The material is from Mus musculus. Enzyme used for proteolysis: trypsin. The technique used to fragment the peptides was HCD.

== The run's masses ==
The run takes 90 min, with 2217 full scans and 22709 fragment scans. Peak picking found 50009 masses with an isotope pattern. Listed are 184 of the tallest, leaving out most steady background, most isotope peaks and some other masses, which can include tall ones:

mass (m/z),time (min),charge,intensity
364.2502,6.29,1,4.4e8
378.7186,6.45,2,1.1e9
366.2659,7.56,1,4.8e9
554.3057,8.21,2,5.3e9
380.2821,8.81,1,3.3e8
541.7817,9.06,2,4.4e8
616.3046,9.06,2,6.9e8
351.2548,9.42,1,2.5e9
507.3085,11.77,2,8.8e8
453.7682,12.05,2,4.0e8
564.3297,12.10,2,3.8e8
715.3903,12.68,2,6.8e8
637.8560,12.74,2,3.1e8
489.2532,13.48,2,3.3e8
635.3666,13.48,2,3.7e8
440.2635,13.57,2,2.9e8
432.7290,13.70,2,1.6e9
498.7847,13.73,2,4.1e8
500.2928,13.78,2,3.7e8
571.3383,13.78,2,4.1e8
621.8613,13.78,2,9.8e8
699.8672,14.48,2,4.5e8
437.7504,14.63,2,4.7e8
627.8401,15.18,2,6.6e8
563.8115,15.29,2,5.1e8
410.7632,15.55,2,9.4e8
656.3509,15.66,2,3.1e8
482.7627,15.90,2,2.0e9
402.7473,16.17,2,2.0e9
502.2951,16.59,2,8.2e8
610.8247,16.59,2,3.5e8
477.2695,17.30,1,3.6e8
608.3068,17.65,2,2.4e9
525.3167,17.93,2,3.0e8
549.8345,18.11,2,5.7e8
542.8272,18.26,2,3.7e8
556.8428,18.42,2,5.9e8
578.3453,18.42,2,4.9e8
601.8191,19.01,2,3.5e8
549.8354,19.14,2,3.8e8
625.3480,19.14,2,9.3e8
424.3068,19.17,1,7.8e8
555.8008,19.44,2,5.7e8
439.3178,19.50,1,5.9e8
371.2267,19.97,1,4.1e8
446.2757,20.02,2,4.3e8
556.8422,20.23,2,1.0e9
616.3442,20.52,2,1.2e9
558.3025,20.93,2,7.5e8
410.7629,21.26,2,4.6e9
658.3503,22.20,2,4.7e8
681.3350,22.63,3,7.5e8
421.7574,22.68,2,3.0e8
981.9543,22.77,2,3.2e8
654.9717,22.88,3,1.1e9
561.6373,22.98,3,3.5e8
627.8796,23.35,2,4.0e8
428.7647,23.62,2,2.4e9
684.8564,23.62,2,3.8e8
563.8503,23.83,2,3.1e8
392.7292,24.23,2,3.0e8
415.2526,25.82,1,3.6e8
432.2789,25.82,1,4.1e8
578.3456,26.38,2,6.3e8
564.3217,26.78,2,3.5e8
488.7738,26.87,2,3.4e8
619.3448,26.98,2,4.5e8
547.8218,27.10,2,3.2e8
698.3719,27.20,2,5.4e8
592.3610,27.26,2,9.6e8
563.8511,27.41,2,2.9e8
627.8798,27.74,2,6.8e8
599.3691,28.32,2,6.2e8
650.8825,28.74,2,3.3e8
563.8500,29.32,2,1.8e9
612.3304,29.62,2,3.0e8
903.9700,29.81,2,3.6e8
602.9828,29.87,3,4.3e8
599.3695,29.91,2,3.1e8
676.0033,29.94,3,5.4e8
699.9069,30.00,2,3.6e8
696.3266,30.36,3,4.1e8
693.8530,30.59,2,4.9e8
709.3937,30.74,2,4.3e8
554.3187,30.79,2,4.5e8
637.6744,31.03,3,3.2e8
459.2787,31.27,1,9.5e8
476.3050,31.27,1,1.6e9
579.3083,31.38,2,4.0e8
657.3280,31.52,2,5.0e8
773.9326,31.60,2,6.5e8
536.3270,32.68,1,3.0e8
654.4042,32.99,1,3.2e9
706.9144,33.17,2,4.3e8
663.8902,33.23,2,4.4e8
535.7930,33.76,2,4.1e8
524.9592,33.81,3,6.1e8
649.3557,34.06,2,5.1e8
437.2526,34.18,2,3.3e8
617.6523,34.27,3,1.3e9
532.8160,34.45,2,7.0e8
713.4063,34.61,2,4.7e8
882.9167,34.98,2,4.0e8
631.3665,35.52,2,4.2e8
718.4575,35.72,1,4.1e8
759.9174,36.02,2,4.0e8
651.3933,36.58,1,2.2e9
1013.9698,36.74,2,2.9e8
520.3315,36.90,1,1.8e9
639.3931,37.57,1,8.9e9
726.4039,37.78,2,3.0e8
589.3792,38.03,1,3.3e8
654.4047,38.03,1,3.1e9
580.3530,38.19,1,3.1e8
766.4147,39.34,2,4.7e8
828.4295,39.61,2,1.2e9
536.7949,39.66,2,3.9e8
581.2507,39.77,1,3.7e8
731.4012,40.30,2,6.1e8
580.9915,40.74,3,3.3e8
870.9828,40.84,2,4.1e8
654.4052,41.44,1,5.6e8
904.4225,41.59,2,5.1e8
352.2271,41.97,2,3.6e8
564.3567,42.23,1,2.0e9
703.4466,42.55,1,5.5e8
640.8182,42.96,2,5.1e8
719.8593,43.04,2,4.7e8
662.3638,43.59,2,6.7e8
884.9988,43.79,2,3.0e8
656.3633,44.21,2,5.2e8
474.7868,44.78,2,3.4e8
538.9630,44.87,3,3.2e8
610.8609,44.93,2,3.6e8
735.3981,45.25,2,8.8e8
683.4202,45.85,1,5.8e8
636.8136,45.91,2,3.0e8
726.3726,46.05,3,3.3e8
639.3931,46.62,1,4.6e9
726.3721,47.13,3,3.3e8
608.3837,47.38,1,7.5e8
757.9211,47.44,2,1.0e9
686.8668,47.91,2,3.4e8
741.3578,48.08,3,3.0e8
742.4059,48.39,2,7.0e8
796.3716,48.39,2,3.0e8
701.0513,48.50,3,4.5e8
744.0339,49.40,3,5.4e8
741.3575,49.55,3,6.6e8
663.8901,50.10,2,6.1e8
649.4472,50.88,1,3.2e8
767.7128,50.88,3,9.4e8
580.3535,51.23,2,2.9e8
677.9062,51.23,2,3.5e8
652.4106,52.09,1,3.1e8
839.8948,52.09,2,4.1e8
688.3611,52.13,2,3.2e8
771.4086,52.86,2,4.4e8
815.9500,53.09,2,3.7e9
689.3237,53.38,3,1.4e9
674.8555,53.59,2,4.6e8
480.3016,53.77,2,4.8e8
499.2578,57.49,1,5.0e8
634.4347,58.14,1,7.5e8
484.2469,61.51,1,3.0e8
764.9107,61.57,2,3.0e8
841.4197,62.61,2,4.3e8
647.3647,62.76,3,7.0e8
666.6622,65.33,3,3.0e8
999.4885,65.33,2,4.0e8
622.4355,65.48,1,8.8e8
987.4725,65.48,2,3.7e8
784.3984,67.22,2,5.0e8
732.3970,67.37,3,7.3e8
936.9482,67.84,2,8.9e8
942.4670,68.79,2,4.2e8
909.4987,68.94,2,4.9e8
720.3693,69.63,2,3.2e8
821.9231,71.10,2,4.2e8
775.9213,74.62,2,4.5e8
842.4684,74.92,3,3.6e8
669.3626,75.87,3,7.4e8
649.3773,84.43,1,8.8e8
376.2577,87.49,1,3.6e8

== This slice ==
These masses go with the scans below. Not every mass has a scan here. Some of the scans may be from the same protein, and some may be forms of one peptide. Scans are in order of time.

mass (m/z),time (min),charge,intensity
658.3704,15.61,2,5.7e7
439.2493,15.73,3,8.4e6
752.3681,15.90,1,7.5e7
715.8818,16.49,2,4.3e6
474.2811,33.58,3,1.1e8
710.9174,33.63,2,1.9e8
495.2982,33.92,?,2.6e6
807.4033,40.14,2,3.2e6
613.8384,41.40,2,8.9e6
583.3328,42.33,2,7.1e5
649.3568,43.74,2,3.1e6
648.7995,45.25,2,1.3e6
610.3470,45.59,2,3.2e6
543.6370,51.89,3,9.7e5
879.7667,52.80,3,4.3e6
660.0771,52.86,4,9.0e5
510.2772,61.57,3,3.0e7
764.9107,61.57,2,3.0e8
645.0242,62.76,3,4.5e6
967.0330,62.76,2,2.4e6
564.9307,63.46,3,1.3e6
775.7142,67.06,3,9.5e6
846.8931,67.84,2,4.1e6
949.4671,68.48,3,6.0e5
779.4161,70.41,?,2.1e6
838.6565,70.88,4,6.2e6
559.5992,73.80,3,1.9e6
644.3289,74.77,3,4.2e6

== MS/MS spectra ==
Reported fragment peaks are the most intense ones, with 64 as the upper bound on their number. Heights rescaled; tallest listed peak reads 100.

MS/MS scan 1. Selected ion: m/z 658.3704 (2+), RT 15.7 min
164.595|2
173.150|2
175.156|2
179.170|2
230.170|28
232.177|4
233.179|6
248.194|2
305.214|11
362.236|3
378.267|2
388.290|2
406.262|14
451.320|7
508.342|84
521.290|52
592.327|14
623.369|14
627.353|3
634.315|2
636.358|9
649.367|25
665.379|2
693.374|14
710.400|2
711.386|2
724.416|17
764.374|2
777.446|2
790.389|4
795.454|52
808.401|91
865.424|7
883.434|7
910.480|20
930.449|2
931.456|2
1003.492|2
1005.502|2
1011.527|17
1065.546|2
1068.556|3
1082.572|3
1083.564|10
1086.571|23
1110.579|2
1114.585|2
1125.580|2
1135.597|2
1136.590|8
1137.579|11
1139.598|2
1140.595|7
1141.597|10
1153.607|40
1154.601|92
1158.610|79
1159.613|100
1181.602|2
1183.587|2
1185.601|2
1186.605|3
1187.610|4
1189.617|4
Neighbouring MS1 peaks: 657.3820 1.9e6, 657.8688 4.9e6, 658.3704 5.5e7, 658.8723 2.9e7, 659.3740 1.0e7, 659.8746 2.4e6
Explained peaks: 451.320 y1 | 508.342 y2 | 623.369 y3 | 724.416 y4 | 795.454 y5 | 910.480 y6 | 406.262 b1 | 521.290 b2 | 592.327 b3 | 693.374 b4 | 808.401 b5 | 865.424 b6 | 777.446 y5-H2O | 790.389 b5-H2O | 378.267 a1 | 665.379 a4 | 649.367 prec-H2O++ | 305.214 whole tag
Sequence: [+304.2071]-TDATDGK[+304.2071]
Match probability: 99%
From: Microtubule-associated protein 1B (Map1b, P14873)

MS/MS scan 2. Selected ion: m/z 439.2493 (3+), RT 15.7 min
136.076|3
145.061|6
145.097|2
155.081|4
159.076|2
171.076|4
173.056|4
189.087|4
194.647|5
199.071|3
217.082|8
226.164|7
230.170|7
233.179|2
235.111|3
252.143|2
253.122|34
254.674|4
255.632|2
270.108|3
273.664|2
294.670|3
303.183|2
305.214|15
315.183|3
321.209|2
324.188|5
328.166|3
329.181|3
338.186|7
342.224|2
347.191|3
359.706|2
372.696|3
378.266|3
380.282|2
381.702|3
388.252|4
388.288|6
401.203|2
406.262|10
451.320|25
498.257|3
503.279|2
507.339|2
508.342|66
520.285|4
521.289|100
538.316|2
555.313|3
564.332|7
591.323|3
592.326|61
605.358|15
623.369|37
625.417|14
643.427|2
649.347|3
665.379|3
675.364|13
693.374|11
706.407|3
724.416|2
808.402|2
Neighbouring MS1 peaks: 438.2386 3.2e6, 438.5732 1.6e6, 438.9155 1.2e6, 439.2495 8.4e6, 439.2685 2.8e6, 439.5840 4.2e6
The same neutral mass as scan 1, in a different charge state and at about the same time. Recurring here: that scan's b2, b3, b4, b5, y1, y2, y3 and y4.
Explained peaks: 451.320 y1 | 226.164 y1++ | 508.342 y2 | 254.674 y2++ | 623.369 y3 | 724.416 y4 | 406.262 b1 | 521.289 b2 | 592.326 b3 | 693.374 b4 | 808.402 b5 | 605.358 y3-H2O | 303.183 y3-H2O++ | 706.407 y4-H2O | 503.279 b2-H2O | 675.364 b4-H2O | 378.266 a1 | 564.332 a3 | 665.379 a4 | 145.061 internal-DG-CO | 173.056 internal-DG | 189.087 internal-TD-CO | 199.071 internal-TD-H2O | 217.082 internal-TD | 305.214 whole tag
Sequence: [+304.2071]-TDATDGK[+304.2071]
Match probability: 98%
From: Microtubule-associated protein 1B (Map1b, P14873)

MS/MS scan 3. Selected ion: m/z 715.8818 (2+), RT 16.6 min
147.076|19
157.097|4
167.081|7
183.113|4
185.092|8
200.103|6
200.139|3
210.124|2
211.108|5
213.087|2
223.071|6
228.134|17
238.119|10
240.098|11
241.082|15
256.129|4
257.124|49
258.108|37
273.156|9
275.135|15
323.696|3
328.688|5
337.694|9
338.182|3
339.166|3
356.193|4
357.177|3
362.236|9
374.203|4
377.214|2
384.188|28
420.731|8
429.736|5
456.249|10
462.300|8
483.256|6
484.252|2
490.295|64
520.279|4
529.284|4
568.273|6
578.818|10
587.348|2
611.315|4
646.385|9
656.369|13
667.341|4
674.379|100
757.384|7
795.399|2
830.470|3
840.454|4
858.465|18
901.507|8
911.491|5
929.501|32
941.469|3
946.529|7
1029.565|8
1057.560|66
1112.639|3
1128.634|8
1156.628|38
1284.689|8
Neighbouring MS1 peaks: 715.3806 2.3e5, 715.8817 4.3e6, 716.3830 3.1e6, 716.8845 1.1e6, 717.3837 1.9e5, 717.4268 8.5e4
Explained peaks: 147.076 y1 | 275.135 y2 | 374.203 y3 | 757.384 y7 | 941.469 y9 | 362.236 b1 | 490.295 b2 | 587.348 b3 | 674.379 b4 | 858.465 b6 | 929.501 b7 | 1057.560 b8 | 1156.628 b9 | 1284.689 b10 | 257.124 y2-H2O | 258.108 y2-NH3 | 356.193 y3-H2O | 357.177 y3-NH3 | 484.252 y4-H2O | 656.369 b4-H2O | 840.454 b6-H2O | 911.491 b7-H2O | 462.300 a2 | 646.385 a4 | 830.470 a6 | 901.507 a7 | 1029.565 a8 | 1128.634 a9 | 157.097 internal-PS-CO | 167.081 internal-PS-H2O | 185.092 internal-PS | 200.103 internal-AQ | 200.139 internal-QV-CO | 228.134 internal-QV | 238.119 internal-PSA-H2O | 256.129 internal-PSA | 384.188 internal-PSAQ | 483.256 internal-PSAQV | 568.273 internal-PSPSAQ | 611.315 internal-PSAQVQ
Sequence: [+304.2071]-GQPSPSAQVQQ
Match probability: 99%
From: Stress-activated protein kinase JNK (Mapk10, Q80W82)

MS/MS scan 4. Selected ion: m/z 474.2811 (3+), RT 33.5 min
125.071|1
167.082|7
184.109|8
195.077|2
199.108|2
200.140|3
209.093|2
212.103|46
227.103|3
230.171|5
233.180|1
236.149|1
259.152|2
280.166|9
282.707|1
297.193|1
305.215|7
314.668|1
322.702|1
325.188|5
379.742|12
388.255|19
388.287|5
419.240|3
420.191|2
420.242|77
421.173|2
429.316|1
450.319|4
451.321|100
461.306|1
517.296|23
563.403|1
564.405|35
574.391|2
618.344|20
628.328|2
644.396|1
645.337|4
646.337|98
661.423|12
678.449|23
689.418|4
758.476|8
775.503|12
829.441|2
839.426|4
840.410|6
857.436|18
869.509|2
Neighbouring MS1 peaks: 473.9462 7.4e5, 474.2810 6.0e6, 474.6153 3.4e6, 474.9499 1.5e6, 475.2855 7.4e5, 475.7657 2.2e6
Explained peaks: 451.321 y1 | 564.405 y2 | 282.707 y2++ | 678.449 y3 | 775.503 y4 | 388.255 y4++ | 420.242 b1 | 517.296 b2 | 646.337 b3 | 857.436 b5 | 661.423 y3-NH3 | 758.476 y4-NH3 | 379.742 y4-NH3++ | 628.328 b3-H2O | 839.426 b5-H2O | 840.410 b5-NH3 | 618.344 a3 | 829.441 a5 | 184.109 internal-PN-CO | 199.108 internal-PE-CO | 209.093 internal-PE-H2O | 212.103 internal-PN | 227.103 internal-PE | 325.188 internal-PNI | 305.215 whole tag
Sequence: [+304.2071]-DPEPNIK[+304.2071]
Match probability: 99%
From: Microtubule-associated protein 1B (Map1b, P14873)

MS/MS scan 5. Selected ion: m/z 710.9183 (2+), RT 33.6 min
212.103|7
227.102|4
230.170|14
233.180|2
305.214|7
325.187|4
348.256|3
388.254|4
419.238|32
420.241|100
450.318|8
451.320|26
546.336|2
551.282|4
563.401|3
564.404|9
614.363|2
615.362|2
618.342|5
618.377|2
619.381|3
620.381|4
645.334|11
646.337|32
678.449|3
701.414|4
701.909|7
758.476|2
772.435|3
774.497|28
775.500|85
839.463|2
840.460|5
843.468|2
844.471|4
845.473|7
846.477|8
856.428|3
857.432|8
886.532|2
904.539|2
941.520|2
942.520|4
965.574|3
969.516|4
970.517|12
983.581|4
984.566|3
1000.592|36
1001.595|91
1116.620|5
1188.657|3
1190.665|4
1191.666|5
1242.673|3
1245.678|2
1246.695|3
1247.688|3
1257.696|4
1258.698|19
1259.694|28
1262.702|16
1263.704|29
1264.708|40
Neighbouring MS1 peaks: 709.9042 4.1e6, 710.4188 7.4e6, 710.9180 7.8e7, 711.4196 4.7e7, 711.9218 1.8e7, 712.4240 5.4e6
Same neutral mass as scan 4, at another charge and at about the same time. Recurring here: scan 4's b1, b3, b5, y1, y2, y3, y4 and y4++.
Explained peaks: 451.320 y1 | 564.404 y2 | 678.449 y3 | 775.500 y4 | 388.254 y4++ | 904.539 y5 | 1001.595 y6 | 420.241 b1 | 646.337 b3 | 857.432 b5 | 970.517 b6 | 758.476 y4-NH3 | 886.532 y5-H2O | 983.581 y6-H2O | 984.566 y6-NH3 | 618.342 a3 | 942.520 a6 | 701.909 prec-H2O++ | 212.103 internal-PN | 227.102 internal-PE | 325.187 internal-PNI | 551.282 internal-PEPNI | 305.214 whole tag
Sequence: [+304.2071]-DPEPNIK[+304.2071]
Match probability: 99%
From: Microtubule-associated protein 1B (Map1b, P14873)

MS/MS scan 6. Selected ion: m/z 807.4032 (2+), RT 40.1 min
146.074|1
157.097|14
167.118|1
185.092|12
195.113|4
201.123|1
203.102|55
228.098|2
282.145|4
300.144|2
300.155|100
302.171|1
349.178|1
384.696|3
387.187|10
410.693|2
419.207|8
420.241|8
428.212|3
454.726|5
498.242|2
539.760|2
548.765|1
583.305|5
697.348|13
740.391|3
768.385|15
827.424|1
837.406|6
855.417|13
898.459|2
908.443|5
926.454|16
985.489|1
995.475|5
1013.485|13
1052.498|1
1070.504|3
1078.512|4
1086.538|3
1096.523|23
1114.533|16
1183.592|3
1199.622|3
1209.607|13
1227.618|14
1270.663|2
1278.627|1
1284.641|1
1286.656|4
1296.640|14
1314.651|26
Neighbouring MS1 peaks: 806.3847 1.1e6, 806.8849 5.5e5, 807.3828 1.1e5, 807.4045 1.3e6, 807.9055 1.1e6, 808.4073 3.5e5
Explained peaks: 203.102 y2 | 300.155 y3 | 387.187 y4 | 420.241 b1 | 583.305 b2 | 697.348 b3 | 768.385 b4 | 855.417 b5 | 926.454 b6 | 1013.485 b7 | 1114.533 b8 | 1227.618 b9 | 1314.651 b10 | 185.092 y2-H2O | 282.145 y3-H2O | 837.406 b5-H2O | 908.443 b6-H2O | 995.475 b7-H2O | 1096.523 b8-H2O | 1209.607 b9-H2O | 1296.640 b10-H2O | 740.391 a4 | 827.424 a5 | 898.459 a6 | 985.489 a7 | 1086.538 a8 | 1199.622 a9 | 1286.656 a10 | 167.118 internal-PP-CO | 195.113 internal-PP | 201.123 internal-IS | 302.171 internal-STI
Sequence: [+304.2071]-DYNASASTISPPS
Match probability: 99%
From: Microtubule-associated protein 1B (Map1b, P14873)

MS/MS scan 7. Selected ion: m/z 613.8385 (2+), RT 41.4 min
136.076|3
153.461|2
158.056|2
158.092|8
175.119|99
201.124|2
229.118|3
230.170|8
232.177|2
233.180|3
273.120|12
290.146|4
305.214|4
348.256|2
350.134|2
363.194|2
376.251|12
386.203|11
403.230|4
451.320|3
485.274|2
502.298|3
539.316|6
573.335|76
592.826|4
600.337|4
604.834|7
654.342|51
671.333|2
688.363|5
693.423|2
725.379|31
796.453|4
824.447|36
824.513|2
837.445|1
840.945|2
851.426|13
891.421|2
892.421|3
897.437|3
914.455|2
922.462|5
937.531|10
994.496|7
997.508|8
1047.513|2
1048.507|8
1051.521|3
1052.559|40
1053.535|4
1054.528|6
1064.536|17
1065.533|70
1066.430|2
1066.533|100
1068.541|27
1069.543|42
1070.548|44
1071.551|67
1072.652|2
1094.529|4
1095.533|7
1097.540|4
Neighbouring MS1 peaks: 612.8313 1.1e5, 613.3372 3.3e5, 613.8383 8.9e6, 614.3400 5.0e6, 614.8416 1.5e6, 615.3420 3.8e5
Explained peaks: 175.119 y1 | 290.146 y2 | 403.230 y3 | 502.298 y4 | 573.335 y5 | 688.363 y6 | 851.426 y7 | 376.251 b1 | 539.316 b2 | 654.342 b3 | 725.379 b4 | 824.447 b5 | 937.531 b6 | 1052.559 b7 | 158.092 y1-NH3 | 273.120 y2-NH3 | 386.203 y3-NH3 | 485.274 y4-NH3 | 671.333 y6-NH3 | 348.256 a1 | 796.453 a5 | 604.834 prec-H2O++ | 201.124 internal-LD-CO | 229.118 internal-LD | 350.134 internal-YDA | 136.076 imm Y | 305.214 whole tag
Sequence: [+304.2071]-AYDAVLDR
Match probability: 99%
From: Stress-activated protein kinase JNK (Mapk10, Q80W82)

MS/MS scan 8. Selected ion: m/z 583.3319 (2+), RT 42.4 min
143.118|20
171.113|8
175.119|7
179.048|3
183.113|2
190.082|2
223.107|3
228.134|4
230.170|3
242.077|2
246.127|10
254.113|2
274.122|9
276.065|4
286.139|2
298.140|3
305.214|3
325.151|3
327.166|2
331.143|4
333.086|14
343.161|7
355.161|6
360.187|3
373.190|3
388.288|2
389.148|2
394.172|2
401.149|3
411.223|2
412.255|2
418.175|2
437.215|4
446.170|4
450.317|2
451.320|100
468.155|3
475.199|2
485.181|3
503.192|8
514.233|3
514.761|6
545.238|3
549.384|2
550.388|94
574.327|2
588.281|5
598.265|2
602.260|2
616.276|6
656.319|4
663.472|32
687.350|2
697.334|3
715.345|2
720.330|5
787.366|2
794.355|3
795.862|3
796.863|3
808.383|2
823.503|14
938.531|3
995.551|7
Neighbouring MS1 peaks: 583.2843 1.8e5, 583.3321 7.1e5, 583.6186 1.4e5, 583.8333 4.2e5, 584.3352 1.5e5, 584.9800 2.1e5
Explained peaks: 451.320 y1 | 550.388 y2 | 663.472 y3 | 823.503 y4 | 412.255 y4++ | 938.531 y5 | 995.551 y6 | 171.113 b2 | 228.134 b3 | 343.161 b4 | 503.192 b5 | 616.276 b6 | 715.345 b7 | 325.151 b4-H2O | 485.181 b5-H2O | 598.265 b6-H2O | 697.334 b7-H2O | 143.118 a2 | 475.199 a5 | 588.281 a6 | 687.350 a7 | 574.327 prec-H2O++ | 246.127 internal-C[+57.0215]L-CO | 274.122 internal-C[+57.0215]L | 276.065 internal-DC[+57.0215] | 286.139 internal-LGD | 333.086 internal-GDC[+57.0215] | 373.190 internal-C[+57.0215]LV | 389.148 internal-DC[+57.0215]L | 446.170 internal-LGDC[+57.0215] | 305.214 whole tag
Sequence: GLGDC[+57.0215]LVK[+304.2071]
Match probability: 99%
From: ADP/ATP translocase 2 (Slc25a5, P51881)

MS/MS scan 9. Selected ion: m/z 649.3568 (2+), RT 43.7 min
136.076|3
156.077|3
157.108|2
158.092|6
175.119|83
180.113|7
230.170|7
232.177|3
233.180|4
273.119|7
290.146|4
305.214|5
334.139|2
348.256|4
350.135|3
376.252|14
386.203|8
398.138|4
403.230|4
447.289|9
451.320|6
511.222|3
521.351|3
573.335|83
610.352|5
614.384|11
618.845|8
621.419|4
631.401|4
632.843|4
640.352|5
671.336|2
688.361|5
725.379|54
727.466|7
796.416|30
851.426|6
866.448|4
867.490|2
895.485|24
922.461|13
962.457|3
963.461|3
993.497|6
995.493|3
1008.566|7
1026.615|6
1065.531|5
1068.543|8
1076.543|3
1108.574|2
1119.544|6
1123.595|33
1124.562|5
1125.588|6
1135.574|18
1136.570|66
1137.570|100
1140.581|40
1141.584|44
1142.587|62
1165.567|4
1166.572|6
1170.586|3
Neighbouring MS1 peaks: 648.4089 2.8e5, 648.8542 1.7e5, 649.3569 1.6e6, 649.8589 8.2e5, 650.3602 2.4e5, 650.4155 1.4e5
Relative to scan 7, this peptide measures about 71.04 Da heavier. Recurring here: scan 7's b1, y1, y2, y3, y5, y6 and y7. Shifted by that mass: that scan's b2 to 610.352 (b3 here), b3 to 725.379 (b4 here), b4 to 796.416 (b5 here), b5 to 895.485 (b6 here), b6 to 1008.566 (b7 here).
Explained peaks: 175.119 y1 | 290.146 y2 | 403.230 y3 | 573.335 y5 | 688.361 y6 | 851.426 y7 | 922.461 y8 | 376.252 b1 | 447.289 b2 | 610.352 b3 | 725.379 b4 | 796.416 b5 | 895.485 b6 | 1008.566 b7 | 1123.595 b8 | 157.108 y1-H2O | 158.092 y1-NH3 | 273.119 y2-NH3 | 386.203 y3-NH3 | 671.336 y6-NH3 | 348.256 a1 | 867.490 a6 | 640.352 prec-H2O++ | 350.135 internal-AYD | 136.076 imm Y | 305.214 whole tag
Sequence: [+304.2071]-AAYDAVLDR
Match probability: 99%
From: Stress-activated protein kinase JNK (Mapk10, Q80W82)

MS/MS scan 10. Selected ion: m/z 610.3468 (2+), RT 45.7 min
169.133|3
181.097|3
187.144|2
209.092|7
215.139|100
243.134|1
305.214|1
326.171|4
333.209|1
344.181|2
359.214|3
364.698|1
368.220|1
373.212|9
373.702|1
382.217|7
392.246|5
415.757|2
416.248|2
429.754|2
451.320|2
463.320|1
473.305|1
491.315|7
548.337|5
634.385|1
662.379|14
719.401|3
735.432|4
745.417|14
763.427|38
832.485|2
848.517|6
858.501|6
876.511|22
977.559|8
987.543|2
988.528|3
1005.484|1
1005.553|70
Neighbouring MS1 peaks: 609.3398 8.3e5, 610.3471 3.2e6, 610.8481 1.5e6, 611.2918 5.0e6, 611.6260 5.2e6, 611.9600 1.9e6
Explained peaks: 215.139 y2 | 344.181 y3 | 392.246 b1 | 491.315 b2 | 548.337 b3 | 662.379 b4 | 763.427 b5 | 876.511 b6 | 1005.553 b7 | 326.171 y3-H2O | 473.305 b2-H2O | 745.417 b5-H2O | 858.501 b6-H2O | 987.543 b7-H2O | 988.528 b7-NH3 | 463.320 a2 | 634.385 a4 | 735.432 a5 | 848.517 a6 | 977.559 a7 | 243.134 internal-IE | 305.214 whole tag
Sequence: [+304.2071]-SVGNTIEPV
Match probability: 99%
From: Microtubule-associated protein 1B (Map1b, P14873)

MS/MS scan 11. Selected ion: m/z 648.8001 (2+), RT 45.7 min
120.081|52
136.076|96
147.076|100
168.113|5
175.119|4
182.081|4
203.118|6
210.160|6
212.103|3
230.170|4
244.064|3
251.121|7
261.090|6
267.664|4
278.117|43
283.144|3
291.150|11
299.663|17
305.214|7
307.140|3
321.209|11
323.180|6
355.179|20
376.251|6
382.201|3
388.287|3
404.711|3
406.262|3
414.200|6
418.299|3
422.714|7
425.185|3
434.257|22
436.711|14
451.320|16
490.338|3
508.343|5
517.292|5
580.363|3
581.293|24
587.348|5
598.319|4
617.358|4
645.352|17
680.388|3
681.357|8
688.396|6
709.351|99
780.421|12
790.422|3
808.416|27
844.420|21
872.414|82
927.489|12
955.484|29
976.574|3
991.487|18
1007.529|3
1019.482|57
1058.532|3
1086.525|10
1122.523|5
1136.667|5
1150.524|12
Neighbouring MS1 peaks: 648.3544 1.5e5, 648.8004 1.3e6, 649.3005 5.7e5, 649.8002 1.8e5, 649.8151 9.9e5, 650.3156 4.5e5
Explained peaks: 147.076 y1 | 278.117 y2 | 425.185 y3 | 434.257 b1 | 581.293 b2 | 709.351 b3 | 872.414 b4 | 1019.482 b5 | 1150.524 b6 | 261.090 y2-NH3 | 517.292 b2-CH4SO | 645.352 b3-CH4SO | 808.416 b4-CH4SO | 955.484 b5-CH4SO | 1086.525 b6-CH4SO | 406.262 a1 | 681.357 a3 | 844.420 a4 | 991.487 a5 | 1122.523 a6 | 120.081 imm F | 136.076 imm Y | 305.214 whole tag
Sequence: [+304.2071]-EM[+15.9949]QYFMQ
Match probability: 99%
From: Microtubule-associated protein 1B (Map1b, P14873)

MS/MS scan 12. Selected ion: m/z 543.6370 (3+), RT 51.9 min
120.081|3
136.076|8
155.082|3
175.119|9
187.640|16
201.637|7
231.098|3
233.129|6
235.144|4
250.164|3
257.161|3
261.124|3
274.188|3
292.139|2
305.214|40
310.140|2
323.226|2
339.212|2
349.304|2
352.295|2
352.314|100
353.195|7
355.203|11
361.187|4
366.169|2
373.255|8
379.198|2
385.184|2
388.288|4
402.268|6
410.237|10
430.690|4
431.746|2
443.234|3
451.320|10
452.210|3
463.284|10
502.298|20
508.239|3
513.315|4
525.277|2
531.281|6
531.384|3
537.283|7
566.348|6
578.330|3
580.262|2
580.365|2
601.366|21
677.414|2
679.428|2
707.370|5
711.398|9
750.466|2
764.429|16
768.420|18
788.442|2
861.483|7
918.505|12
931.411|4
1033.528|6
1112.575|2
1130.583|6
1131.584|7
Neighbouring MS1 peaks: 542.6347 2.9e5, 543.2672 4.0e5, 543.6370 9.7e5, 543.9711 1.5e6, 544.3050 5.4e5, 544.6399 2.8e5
Explained peaks: 175.119 y1 | 274.188 y2 | 373.255 y3 | 502.298 y4 | 601.366 y5 | 764.429 y6 | 861.483 y7 | 918.505 y8 | 1033.528 y9 | 1130.583 y10 | 402.268 b1 | 711.398 b4 | 768.420 b5 | 257.161 y2-NH3 | 1112.575 y10-H2O | 310.140 internal-PPD | 136.076 imm Y | 305.214 whole tag | 1131.584 y10 M+1
Sequence: [+304.2071]-PPPDGPYVEVVR
Match probability: 99%
From: Glutathione S-transferase A4 (Gsta4, P24472)

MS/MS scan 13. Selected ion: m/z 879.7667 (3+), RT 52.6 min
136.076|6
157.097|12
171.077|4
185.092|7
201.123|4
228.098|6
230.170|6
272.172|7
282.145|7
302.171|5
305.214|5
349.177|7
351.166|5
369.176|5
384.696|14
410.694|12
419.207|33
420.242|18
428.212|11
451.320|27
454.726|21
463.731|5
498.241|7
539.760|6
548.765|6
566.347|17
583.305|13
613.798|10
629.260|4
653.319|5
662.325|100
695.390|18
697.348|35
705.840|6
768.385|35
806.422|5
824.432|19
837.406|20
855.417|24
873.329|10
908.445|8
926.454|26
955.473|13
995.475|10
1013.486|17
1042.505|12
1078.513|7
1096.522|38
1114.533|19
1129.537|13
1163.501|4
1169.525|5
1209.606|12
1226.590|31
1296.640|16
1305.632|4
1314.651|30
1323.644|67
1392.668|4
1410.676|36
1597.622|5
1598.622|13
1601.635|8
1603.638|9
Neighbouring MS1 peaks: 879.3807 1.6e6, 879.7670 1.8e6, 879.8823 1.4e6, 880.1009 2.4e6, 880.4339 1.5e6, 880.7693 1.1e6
Relative to scan 6, the neutral mass is about 1023.49 Da heavier. Shared peaks include scan 6's b2, b3, b4, b5, b6, b7, b8 and b10. Moved by the same mass: scan 6's y2 to 1226.590 (y8 here), y3 to 1323.644 (y9 here), y4 to 1410.676 (y10 here).
Explained peaks: 451.320 y1 | 566.347 y2 | 695.390 y3 | 824.432 y4 | 955.473 y5 | 1042.505 y6 | 1129.537 y7 | 1226.590 y8 | 613.798 y8++ | 1323.644 y9 | 662.325 y9++ | 1410.676 y10 | 705.840 y10++ | 420.242 b1 | 583.305 b2 | 697.348 b3 | 768.385 b4 | 855.417 b5 | 926.454 b6 | 1013.486 b7 | 1114.533 b8 | 1314.651 b10 | 806.422 y4-H2O | 1305.632 y9-H2O | 653.319 y9-H2O++ | 1392.668 y10-H2O | 837.406 b5-H2O | 908.445 b6-H2O | 995.475 b7-H2O | 1096.522 b8-H2O | 1209.606 b9-H2O | 1296.640 b10-H2O | 157.097 internal-SP-CO | 185.092 internal-SP | 201.123 internal-IS | 282.145 internal-SPP | 302.171 internal-STI | 369.176 internal-SPPS | 629.260 internal-PPSSME | 136.076 imm Y | 305.214 whole tag
Sequence: [+304.2071]-DYNASASTISPPSSMEEDK[+304.2071]
Match probability: 99%
From: Microtubule-associated protein 1B (Map1b, P14873)

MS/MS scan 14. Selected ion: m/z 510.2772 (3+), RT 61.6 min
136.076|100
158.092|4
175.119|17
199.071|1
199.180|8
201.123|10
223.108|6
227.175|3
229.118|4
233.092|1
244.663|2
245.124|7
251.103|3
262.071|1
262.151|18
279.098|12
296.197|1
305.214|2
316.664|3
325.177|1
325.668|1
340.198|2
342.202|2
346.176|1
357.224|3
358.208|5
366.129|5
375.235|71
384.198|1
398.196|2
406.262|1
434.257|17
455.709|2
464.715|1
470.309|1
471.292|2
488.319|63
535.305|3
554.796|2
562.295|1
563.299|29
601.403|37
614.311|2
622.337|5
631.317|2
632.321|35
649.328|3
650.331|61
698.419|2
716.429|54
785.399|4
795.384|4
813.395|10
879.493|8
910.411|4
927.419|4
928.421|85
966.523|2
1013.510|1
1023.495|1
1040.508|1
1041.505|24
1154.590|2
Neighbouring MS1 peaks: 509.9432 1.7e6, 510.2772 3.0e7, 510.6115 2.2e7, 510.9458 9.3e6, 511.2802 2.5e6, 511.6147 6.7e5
Explained peaks: 175.119 y1 | 262.151 y2 | 375.235 y3 | 488.319 y4 | 244.663 y4++ | 601.403 y5 | 716.429 y6 | 879.493 y7 | 966.523 y8 | 434.257 b1 | 563.299 b2 | 650.331 b3 | 813.395 b4 | 928.421 b5 | 1041.505 b6 | 1154.590 b7 | 158.092 y1-NH3 | 245.124 y2-NH3 | 357.224 y3-H2O | 358.208 y3-NH3 | 470.309 y4-H2O | 471.292 y4-NH3 | 698.419 y6-H2O | 632.321 b3-H2O | 795.384 b4-H2O | 910.411 b5-H2O | 1023.495 b6-H2O | 406.262 a1 | 535.305 a2 | 622.337 a3 | 785.399 a4 | 1013.510 a6 | 199.180 internal-LI-CO | 201.123 internal-LS | 223.108 internal-SY-CO | 227.175 internal-LI | 229.118 internal-DL | 233.092 internal-SY-H2O | 251.103 internal-SY | 279.098 internal-YD | 342.202 internal-DLI | 366.129 internal-SYD | 136.076 imm Y | 305.214 whole tag
Sequence: [+304.2071]-EESYDLILSR
Match probability: 99%
From: Glutathione S-transferase A4 (Gsta4, P24472)

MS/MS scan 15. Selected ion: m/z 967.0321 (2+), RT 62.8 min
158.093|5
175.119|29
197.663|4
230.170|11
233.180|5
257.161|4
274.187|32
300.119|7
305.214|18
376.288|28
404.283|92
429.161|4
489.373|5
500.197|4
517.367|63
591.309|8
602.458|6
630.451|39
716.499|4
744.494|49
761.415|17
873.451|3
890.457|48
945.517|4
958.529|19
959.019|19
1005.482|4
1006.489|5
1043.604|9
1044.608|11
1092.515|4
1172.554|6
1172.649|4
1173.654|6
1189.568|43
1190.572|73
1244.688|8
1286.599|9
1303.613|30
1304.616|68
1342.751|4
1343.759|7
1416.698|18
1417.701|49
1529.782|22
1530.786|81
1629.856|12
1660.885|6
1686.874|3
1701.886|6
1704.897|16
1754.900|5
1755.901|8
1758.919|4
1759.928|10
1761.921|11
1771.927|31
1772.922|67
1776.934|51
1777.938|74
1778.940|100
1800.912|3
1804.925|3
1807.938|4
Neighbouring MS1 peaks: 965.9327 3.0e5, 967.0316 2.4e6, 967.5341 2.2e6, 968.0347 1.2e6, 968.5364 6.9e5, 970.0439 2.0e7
Explained peaks: 175.119 y1 | 274.187 y2 | 591.309 y5 | 761.415 y7 | 890.457 y8 | 1005.482 y9 | 1092.515 y10 | 1189.568 y11 | 1303.613 y12 | 1416.698 y13 | 1529.782 y14 | 404.283 b1 | 517.367 b2 | 630.451 b3 | 744.494 b4 | 1043.604 b7 | 1172.649 b8 | 1342.751 b10 | 158.093 y1-NH3 | 257.161 y2-NH3 | 376.288 a1 | 489.373 a2 | 602.458 a3 | 716.499 a4 | 300.119 internal-PSD | 429.161 internal-PSDE | 500.197 internal-PSDEA | 305.214 whole tag | 1044.608 b7 M+1 | 1173.654 b8 M+1
Sequence: [+304.2071]-VLINPSDEAVSTEVR
Match probability: 99%
From: Microtubule-associated protein 1B (Map1b, P14873)

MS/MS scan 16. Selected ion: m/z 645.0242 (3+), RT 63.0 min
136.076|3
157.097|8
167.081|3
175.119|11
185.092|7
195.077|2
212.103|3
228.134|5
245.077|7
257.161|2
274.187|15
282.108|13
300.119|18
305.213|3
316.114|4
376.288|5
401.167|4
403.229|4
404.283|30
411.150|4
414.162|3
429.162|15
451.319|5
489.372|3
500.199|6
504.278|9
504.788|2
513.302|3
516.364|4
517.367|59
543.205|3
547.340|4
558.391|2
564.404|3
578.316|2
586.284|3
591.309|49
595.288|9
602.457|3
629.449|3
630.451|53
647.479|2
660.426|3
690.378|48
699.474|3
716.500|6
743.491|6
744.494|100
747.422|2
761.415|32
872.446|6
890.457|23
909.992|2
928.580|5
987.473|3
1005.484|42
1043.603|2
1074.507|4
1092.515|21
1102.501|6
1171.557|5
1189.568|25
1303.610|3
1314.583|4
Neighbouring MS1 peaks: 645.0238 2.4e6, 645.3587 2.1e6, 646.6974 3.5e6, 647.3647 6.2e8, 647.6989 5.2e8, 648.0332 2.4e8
Same neutral mass as scan 15, at another charge and at about the same time. The peaks in common include that scan's y2, y5, y7, y8, y9, y10, y11 and y12.
Explained peaks: 175.119 y1 | 274.187 y2 | 403.229 y3 | 504.278 y4 | 591.309 y5 | 690.378 y6 | 761.415 y7 | 890.457 y8 | 1005.484 y9 | 1092.515 y10 | 1189.568 y11 | 595.288 y11++ | 1303.610 y12 | 404.283 b1 | 517.367 b2 | 630.451 b3 | 744.494 b4 | 928.580 b6 | 1043.603 b7 | 257.161 y2-NH3 | 872.446 y8-H2O | 987.473 y9-H2O | 1074.507 y10-H2O | 1171.557 y11-H2O | 586.284 y11-H2O++ | 376.288 a1 | 489.372 a2 | 602.457 a3 | 716.500 a4 | 157.097 internal-PS-CO | 167.081 internal-PS-H2O | 185.092 internal-PS | 212.103 internal-NP | 228.134 internal-IN | 245.077 internal-DE | 282.108 internal-PSD-H2O | 300.119 internal-PSD | 316.114 internal-DEA | 414.162 internal-NPSD | 429.162 internal-PSDE | 500.199 internal-PSDEA | 305.213 whole tag
Sequence: [+304.2071]-VLINPSDEAVSTEVR
Match probability: 99%
From: Microtubule-associated protein 1B (Map1b, P14873)

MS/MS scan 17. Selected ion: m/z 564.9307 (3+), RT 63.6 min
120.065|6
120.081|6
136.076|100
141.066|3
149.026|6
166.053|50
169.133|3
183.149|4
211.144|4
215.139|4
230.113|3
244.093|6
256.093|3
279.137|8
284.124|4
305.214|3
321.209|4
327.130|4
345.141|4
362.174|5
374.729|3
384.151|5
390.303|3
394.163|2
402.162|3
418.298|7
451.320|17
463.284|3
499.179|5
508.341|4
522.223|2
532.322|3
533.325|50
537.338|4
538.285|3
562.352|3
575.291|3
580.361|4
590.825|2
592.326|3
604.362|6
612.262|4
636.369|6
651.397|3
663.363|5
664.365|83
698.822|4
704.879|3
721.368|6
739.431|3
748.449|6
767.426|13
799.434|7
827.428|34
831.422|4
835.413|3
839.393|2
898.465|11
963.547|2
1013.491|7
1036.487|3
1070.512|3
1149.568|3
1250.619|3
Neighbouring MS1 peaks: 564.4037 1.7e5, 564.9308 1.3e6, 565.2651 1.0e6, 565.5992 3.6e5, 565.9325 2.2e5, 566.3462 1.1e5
Explained peaks: 166.053 y1 | 279.137 y2 | 394.163 y3 | 522.223 y4 | 418.298 b1 | 533.325 b2 | 664.365 b3 | 827.428 b4 | 898.465 b5 | 1013.491 b6 | 1070.512 b7 | 215.139 y2-CH4SO | 390.303 a1 | 636.369 a3 | 799.434 a4 | 230.113 internal-TQ | 244.093 internal-QD | 327.130 internal-TQD-H2O | 345.141 internal-TQD | 402.162 internal-DGTQ | 136.076 imm Y | 305.214 whole tag
Sequence: [+304.2071]-IDMYADGTQDLM[+15.9949]
Match probability: 99%
From: Glutathione S-transferase A4 (Gsta4, P24472)

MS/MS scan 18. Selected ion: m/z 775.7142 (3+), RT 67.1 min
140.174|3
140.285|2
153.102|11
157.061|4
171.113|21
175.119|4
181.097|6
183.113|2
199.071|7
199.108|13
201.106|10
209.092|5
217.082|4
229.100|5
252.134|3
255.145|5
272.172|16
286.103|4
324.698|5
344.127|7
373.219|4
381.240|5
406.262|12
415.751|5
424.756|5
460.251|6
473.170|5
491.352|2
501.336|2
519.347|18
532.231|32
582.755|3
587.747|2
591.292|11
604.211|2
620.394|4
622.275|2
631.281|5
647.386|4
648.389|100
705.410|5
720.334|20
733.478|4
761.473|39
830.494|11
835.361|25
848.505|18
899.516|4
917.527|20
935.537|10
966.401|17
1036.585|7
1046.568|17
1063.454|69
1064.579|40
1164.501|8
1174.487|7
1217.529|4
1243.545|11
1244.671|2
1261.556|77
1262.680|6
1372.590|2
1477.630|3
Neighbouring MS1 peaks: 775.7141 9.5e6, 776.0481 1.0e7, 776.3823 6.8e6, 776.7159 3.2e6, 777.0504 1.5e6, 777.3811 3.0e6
Explained peaks: 175.119 y1 | 272.172 y2 | 373.219 y3 | 460.251 y4 | 591.292 y5 | 720.334 y6 | 835.361 y7 | 966.401 y8 | 1063.454 y9 | 532.231 y9++ | 1164.501 y10 | 582.755 y10++ | 1261.556 y11 | 631.281 y11++ | 1477.630 y13 | 406.262 b1 | 519.347 b2 | 648.389 b3 | 761.473 b4 | 848.505 b5 | 935.537 b6 | 1064.579 b7 | 1262.680 b9 | 255.145 y2-NH3 | 1243.545 y11-H2O | 622.275 y11-H2O++ | 1372.590 y12-H2O | 501.336 b2-H2O | 830.494 b5-H2O | 917.527 b6-H2O | 1046.568 b7-H2O | 1244.671 b9-H2O | 491.352 a2 | 620.394 a3 | 733.478 a4 | 1036.585 a7 | 171.113 internal-PT-CO | 181.097 internal-PT-H2O | 199.071 internal-SE-H2O | 199.108 internal-PT | 201.106 internal-PM-CO | 217.082 internal-SE | 229.100 internal-PM | 344.127 internal-PMD | 473.170 internal-PMDE | 604.211 internal-PMDEM
Sequence: [+304.2071]-TIEISSEPTPMDEMSTPR
Match probability: 99%
From: Microtubule-associated protein 1B (Map1b, P14873)

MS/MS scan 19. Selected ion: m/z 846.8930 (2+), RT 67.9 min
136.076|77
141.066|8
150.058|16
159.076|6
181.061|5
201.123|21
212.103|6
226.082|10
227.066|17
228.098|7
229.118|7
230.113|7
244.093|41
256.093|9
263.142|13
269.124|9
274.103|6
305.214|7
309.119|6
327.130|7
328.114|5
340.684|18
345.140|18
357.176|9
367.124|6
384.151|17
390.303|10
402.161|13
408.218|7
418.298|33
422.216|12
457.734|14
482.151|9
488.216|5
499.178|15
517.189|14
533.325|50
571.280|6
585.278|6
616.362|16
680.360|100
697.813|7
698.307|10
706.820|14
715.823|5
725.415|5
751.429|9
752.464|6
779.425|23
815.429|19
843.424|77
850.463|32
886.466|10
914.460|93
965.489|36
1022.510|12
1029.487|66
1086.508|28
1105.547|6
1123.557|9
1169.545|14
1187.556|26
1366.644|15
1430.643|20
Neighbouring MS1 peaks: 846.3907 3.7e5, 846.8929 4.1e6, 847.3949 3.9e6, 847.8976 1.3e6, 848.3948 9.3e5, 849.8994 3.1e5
Explained peaks: 150.058 y1 | 263.142 y2 | 418.298 b1 | 533.325 b2 | 680.360 b3 | 843.424 b4 | 914.460 b5 | 1029.487 b6 | 1086.508 b7 | 1187.556 b8 | 1430.643 b10 | 488.216 y4-H2O | 616.362 b3-CH4SO | 779.425 b4-CH4SO | 850.463 b5-CH4SO | 965.489 b6-CH4SO | 1022.510 b7-CH4SO | 1123.557 b8-CH4SO | 1169.545 b8-H2O | 1366.644 b10-CH4SO | 390.303 a1 | 815.429 a4 | 886.466 a5 | 141.066 internal-GT-H2O | 159.076 internal-GT | 201.123 internal-DL-CO | 212.103 internal-TQ-H2O | 229.118 internal-DL | 230.113 internal-TQ | 244.093 internal-QD | 256.093 internal-DGT-H2O | 274.103 internal-DGT | 327.130 internal-TQD-H2O | 345.140 internal-TQD | 357.176 internal-QDL | 402.161 internal-DGTQ | 136.076 imm Y | 305.214 whole tag
Sequence: [+304.2071]-IDM[+15.9949]YADGTQDLM
Match probability: 99%
From: Glutathione S-transferase A4 (Gsta4, P24472)

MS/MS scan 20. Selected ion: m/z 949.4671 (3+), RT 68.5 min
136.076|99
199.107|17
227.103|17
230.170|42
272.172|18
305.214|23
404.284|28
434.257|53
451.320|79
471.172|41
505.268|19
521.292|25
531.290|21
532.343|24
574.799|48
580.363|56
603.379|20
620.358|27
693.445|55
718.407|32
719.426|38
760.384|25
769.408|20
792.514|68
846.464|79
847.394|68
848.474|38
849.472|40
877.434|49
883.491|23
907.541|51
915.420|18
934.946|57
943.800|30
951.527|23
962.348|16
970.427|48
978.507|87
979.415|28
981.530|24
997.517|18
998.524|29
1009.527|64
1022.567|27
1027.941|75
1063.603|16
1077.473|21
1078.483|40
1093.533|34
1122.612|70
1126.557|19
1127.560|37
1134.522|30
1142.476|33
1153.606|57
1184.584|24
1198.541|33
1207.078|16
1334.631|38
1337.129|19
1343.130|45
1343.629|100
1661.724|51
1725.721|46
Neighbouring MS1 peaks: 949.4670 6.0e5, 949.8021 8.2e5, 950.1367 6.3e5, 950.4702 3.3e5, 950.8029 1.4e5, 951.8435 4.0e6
Explained peaks: 451.320 y1 | 580.363 y2 | 693.445 y3 | 792.514 y4 | 907.541 y5 | 1022.567 y6 | 1153.606 y7 | 877.434 y12++ | 934.946 y13++ | 1207.078 y19++ | 434.257 b1 | 521.292 b2 | 620.358 b3 | 719.426 b4 | 978.507 b7 | 1093.533 b8 | 847.394 b13++ | 970.427 b15++ | 1027.941 b16++ | 1077.473 b17++ | 1198.541 b19++ | 943.800 prec-NH3+++ | 305.214 whole tag
Sequence: [+304.2071]-ESVVSGDDRAEEDMDDVLEK[+304.2071]
Match probability: 99%
From: Microtubule-associated protein 1B (Map1b, P14873)

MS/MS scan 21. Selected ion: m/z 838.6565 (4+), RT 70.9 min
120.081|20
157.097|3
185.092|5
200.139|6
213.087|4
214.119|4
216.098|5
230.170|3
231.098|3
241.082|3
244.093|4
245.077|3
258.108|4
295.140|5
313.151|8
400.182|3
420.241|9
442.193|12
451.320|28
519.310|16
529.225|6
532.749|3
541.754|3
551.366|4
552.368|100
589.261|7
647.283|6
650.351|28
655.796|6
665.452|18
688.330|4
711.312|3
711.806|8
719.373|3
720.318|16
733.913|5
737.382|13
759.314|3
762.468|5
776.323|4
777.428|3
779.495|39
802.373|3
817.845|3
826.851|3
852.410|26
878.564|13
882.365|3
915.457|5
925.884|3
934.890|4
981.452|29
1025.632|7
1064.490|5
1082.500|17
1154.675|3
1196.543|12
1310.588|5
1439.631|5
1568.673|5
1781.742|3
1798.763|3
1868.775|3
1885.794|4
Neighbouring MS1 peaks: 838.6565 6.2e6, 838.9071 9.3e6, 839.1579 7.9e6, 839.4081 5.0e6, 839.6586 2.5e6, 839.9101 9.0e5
Explained peaks: 451.320 y1 | 552.368 y2 | 665.452 y3 | 779.495 y4 | 878.564 y5 | 1025.632 y6 | 1154.675 y7 | 733.913 y10++ | 777.428 y11++ | 420.241 b1 | 519.310 b2 | 650.351 b3 | 737.382 b4 | 852.410 b5 | 981.452 b6 | 1082.500 b7 | 1196.543 b8 | 1310.588 b9 | 1439.631 b10 | 1568.673 b11 | 1798.763 b13 | 1885.794 b14 | 762.468 y4-NH3 | 719.373 b4-H2O | 1064.490 b7-H2O | 1781.742 b13-NH3 | 1868.775 b14-NH3 | 157.097 internal-SP-CO | 185.092 internal-SP | 213.087 internal-ET-H2O | 214.119 internal-VN | 216.098 internal-TN | 231.098 internal-ET | 244.093 internal-NE | 245.077 internal-DE | 258.108 internal-QE | 295.140 internal-PSQ-H2O | 313.151 internal-PSQ | 400.182 internal-SPSQ | 442.193 internal-PSQE | 589.261 internal-PSQEF | 688.330 internal-PSQEFV | 120.081 imm F
Sequence: [+304.2071]-DVMSDETNNEETESPSQEFVNITK[+304.2071]
Match probability: 99%
From: Microtubule-associated protein 1B (Map1b, P14873)

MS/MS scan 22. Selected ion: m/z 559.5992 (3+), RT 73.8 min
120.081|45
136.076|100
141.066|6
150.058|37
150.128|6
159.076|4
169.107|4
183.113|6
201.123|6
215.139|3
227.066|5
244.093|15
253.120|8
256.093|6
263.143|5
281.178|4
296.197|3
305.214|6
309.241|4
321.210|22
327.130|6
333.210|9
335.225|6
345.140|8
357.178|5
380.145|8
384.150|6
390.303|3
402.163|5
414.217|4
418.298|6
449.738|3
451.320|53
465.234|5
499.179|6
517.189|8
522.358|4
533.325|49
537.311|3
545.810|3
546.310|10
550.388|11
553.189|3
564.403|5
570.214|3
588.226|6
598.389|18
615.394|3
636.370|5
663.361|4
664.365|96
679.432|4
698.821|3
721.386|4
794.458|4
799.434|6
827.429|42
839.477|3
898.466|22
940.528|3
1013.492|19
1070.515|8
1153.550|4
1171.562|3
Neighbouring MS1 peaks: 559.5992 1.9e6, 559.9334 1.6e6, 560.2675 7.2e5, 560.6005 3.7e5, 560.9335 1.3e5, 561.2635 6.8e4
Compared with scan 17, the neutral mass is about 15.99 Da lighter. Recurring here: scan 17's b1, b2, b3, b4, b5, b6 and b7. Moved by the same mass: that scan's y1 to 150.058, y2 to 263.143.
Explained peaks: 150.058 y1 | 263.143 y2 | 418.298 b1 | 533.325 b2 | 664.365 b3 | 827.429 b4 | 898.466 b5 | 1013.492 b6 | 1070.515 b7 | 1171.562 b8 | 1153.550 b8-H2O | 390.303 a1 | 636.370 a3 | 799.434 a4 | 141.066 internal-GT-H2O | 159.076 internal-GT | 244.093 internal-QD | 327.130 internal-TQD-H2O | 345.140 internal-TQD | 357.178 internal-QDL | 402.163 internal-DGTQ | 136.076 imm Y | 305.214 whole tag
Sequence: [+304.2071]-IDMYADGTQDLM
Match probability: 99%
From: Glutathione S-transferase A4 (Gsta4, P24472)

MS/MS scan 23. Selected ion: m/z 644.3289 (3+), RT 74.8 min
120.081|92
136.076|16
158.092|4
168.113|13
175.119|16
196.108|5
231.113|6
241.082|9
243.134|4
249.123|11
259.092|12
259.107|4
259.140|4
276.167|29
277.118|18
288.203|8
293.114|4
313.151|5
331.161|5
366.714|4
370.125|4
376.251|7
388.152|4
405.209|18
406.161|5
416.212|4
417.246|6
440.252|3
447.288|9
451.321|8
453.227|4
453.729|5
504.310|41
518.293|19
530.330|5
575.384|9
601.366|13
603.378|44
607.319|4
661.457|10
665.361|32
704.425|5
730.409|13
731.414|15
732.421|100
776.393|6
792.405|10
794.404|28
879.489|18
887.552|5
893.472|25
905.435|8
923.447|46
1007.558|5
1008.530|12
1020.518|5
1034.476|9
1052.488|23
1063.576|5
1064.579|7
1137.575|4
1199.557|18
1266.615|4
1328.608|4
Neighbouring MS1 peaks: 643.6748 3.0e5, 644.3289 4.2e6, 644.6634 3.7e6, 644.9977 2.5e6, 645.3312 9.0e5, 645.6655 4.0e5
Explained peaks: 175.119 y1 | 276.167 y2 | 405.209 y3 | 518.293 y4 | 665.361 y5 | 794.404 y6 | 923.447 y7 | 1052.488 y8 | 1199.557 y9 | 1328.608 y10 | 376.251 b1 | 447.288 b2 | 504.310 b3 | 603.378 b4 | 732.421 b5 | 879.489 b6 | 1008.530 b7 | 1137.575 b8 | 1266.615 b9 | 158.092 y1-NH3 | 259.140 y2-NH3 | 776.393 y6-H2O | 905.435 y7-H2O | 1034.476 y8-H2O | 575.384 a4 | 704.425 a5 | 241.082 internal-EE-H2O | 243.134 internal-LE | 249.123 internal-EF-CO | 259.092 internal-EE | 259.107 internal-EF-H2O | 277.118 internal-EF | 388.152 internal-EFE-H2O | 406.161 internal-EFE | 120.081 imm F
Sequence: [+304.2071]-AAGVEFEEEFLETR
Match probability: 99%
From: Glutathione S-transferase A4 (Gsta4, P24472)

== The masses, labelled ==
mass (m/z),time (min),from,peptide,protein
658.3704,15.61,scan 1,[+304.2071]-TDATDGK[+304.2071],Map1b
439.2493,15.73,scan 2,[+304.2071]-TDATDGK[+304.2071],Map1b
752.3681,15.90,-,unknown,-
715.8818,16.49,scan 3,[+304.2071]-GQPSPSAQVQQ,Mapk10
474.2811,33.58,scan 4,[+304.2071]-DPEPNIK[+304.2071],Map1b
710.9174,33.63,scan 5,[+304.2071]-DPEPNIK[+304.2071],Map1b
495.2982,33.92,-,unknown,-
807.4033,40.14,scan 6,[+304.2071]-DYNASASTISPPS,Map1b
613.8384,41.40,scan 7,[+304.2071]-AYDAVLDR,Mapk10
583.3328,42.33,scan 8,GLGDC[+57.0215]LVK[+304.2071],Slc25a5
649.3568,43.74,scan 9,[+304.2071]-AAYDAVLDR,Mapk10
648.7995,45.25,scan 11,[+304.2071]-EM[+15.9949]QYFMQ,Map1b
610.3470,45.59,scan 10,[+304.2071]-SVGNTIEPV,Map1b
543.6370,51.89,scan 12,[+304.2071]-PPPDGPYVEVVR,Gsta4
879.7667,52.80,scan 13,[+304.2071]-DYNASASTISPPSSMEEDK[+304.2071],Map1b
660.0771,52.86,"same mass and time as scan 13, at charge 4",[+304.2071]-DYNASASTISPPSSMEEDK[+304.2071],Map1b
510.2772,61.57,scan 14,[+304.2071]-EESYDLILSR,Gsta4
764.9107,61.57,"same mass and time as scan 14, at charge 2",[+304.2071]-EESYDLILSR,Gsta4
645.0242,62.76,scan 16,[+304.2071]-VLINPSDEAVSTEVR,Map1b
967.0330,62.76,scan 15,[+304.2071]-VLINPSDEAVSTEVR,Map1b
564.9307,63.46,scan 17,[+304.2071]-IDMYADGTQDLM[+15.9949],Gsta4
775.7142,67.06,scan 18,[+304.2071]-TIEISSEPTPMDEMSTPR,Map1b
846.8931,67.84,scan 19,[+304.2071]-IDM[+15.9949]YADGTQDLM,Gsta4
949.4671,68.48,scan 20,[+304.2071]-ESVVSGDDRAEEDMDDVLEK[+304.2071],Map1b
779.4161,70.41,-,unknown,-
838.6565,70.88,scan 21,[+304.2071]-DVMSDETNNEETESPSQEFVNITK[+304.2071],Map1b
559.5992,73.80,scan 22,[+304.2071]-IDMYADGTQDLM,Gsta4
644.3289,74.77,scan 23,[+304.2071]-AAGVEFEEEFLETR,Gsta4

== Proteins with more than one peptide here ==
- Scans 1, 2, 4, 5, 6, 10, 11, 13, 15, 16, 18, 20 and 21: 10 peptides of Microtubule-associated protein 1B (Map1b, P14873). These scans cover residues 111-125, 367-373, 401-409, 433-439, 988-1007, 1120-1161 and 1188-1213 of its 2464 residues.
- Scans 3, 7 and 9: 3 peptides of Stress-activated protein kinase JNK (Mapk10, Q80W82). These scans cover residues 80-88 and 412-422 of its 422 residues.
- Scans 12, 14, 17, 19, 22 and 23: 4 peptides of Glutathione S-transferase A4 (Gsta4, P24472). These scans cover residues 25-38, 92-103, 118-127 and 206-217 of its 222 residues.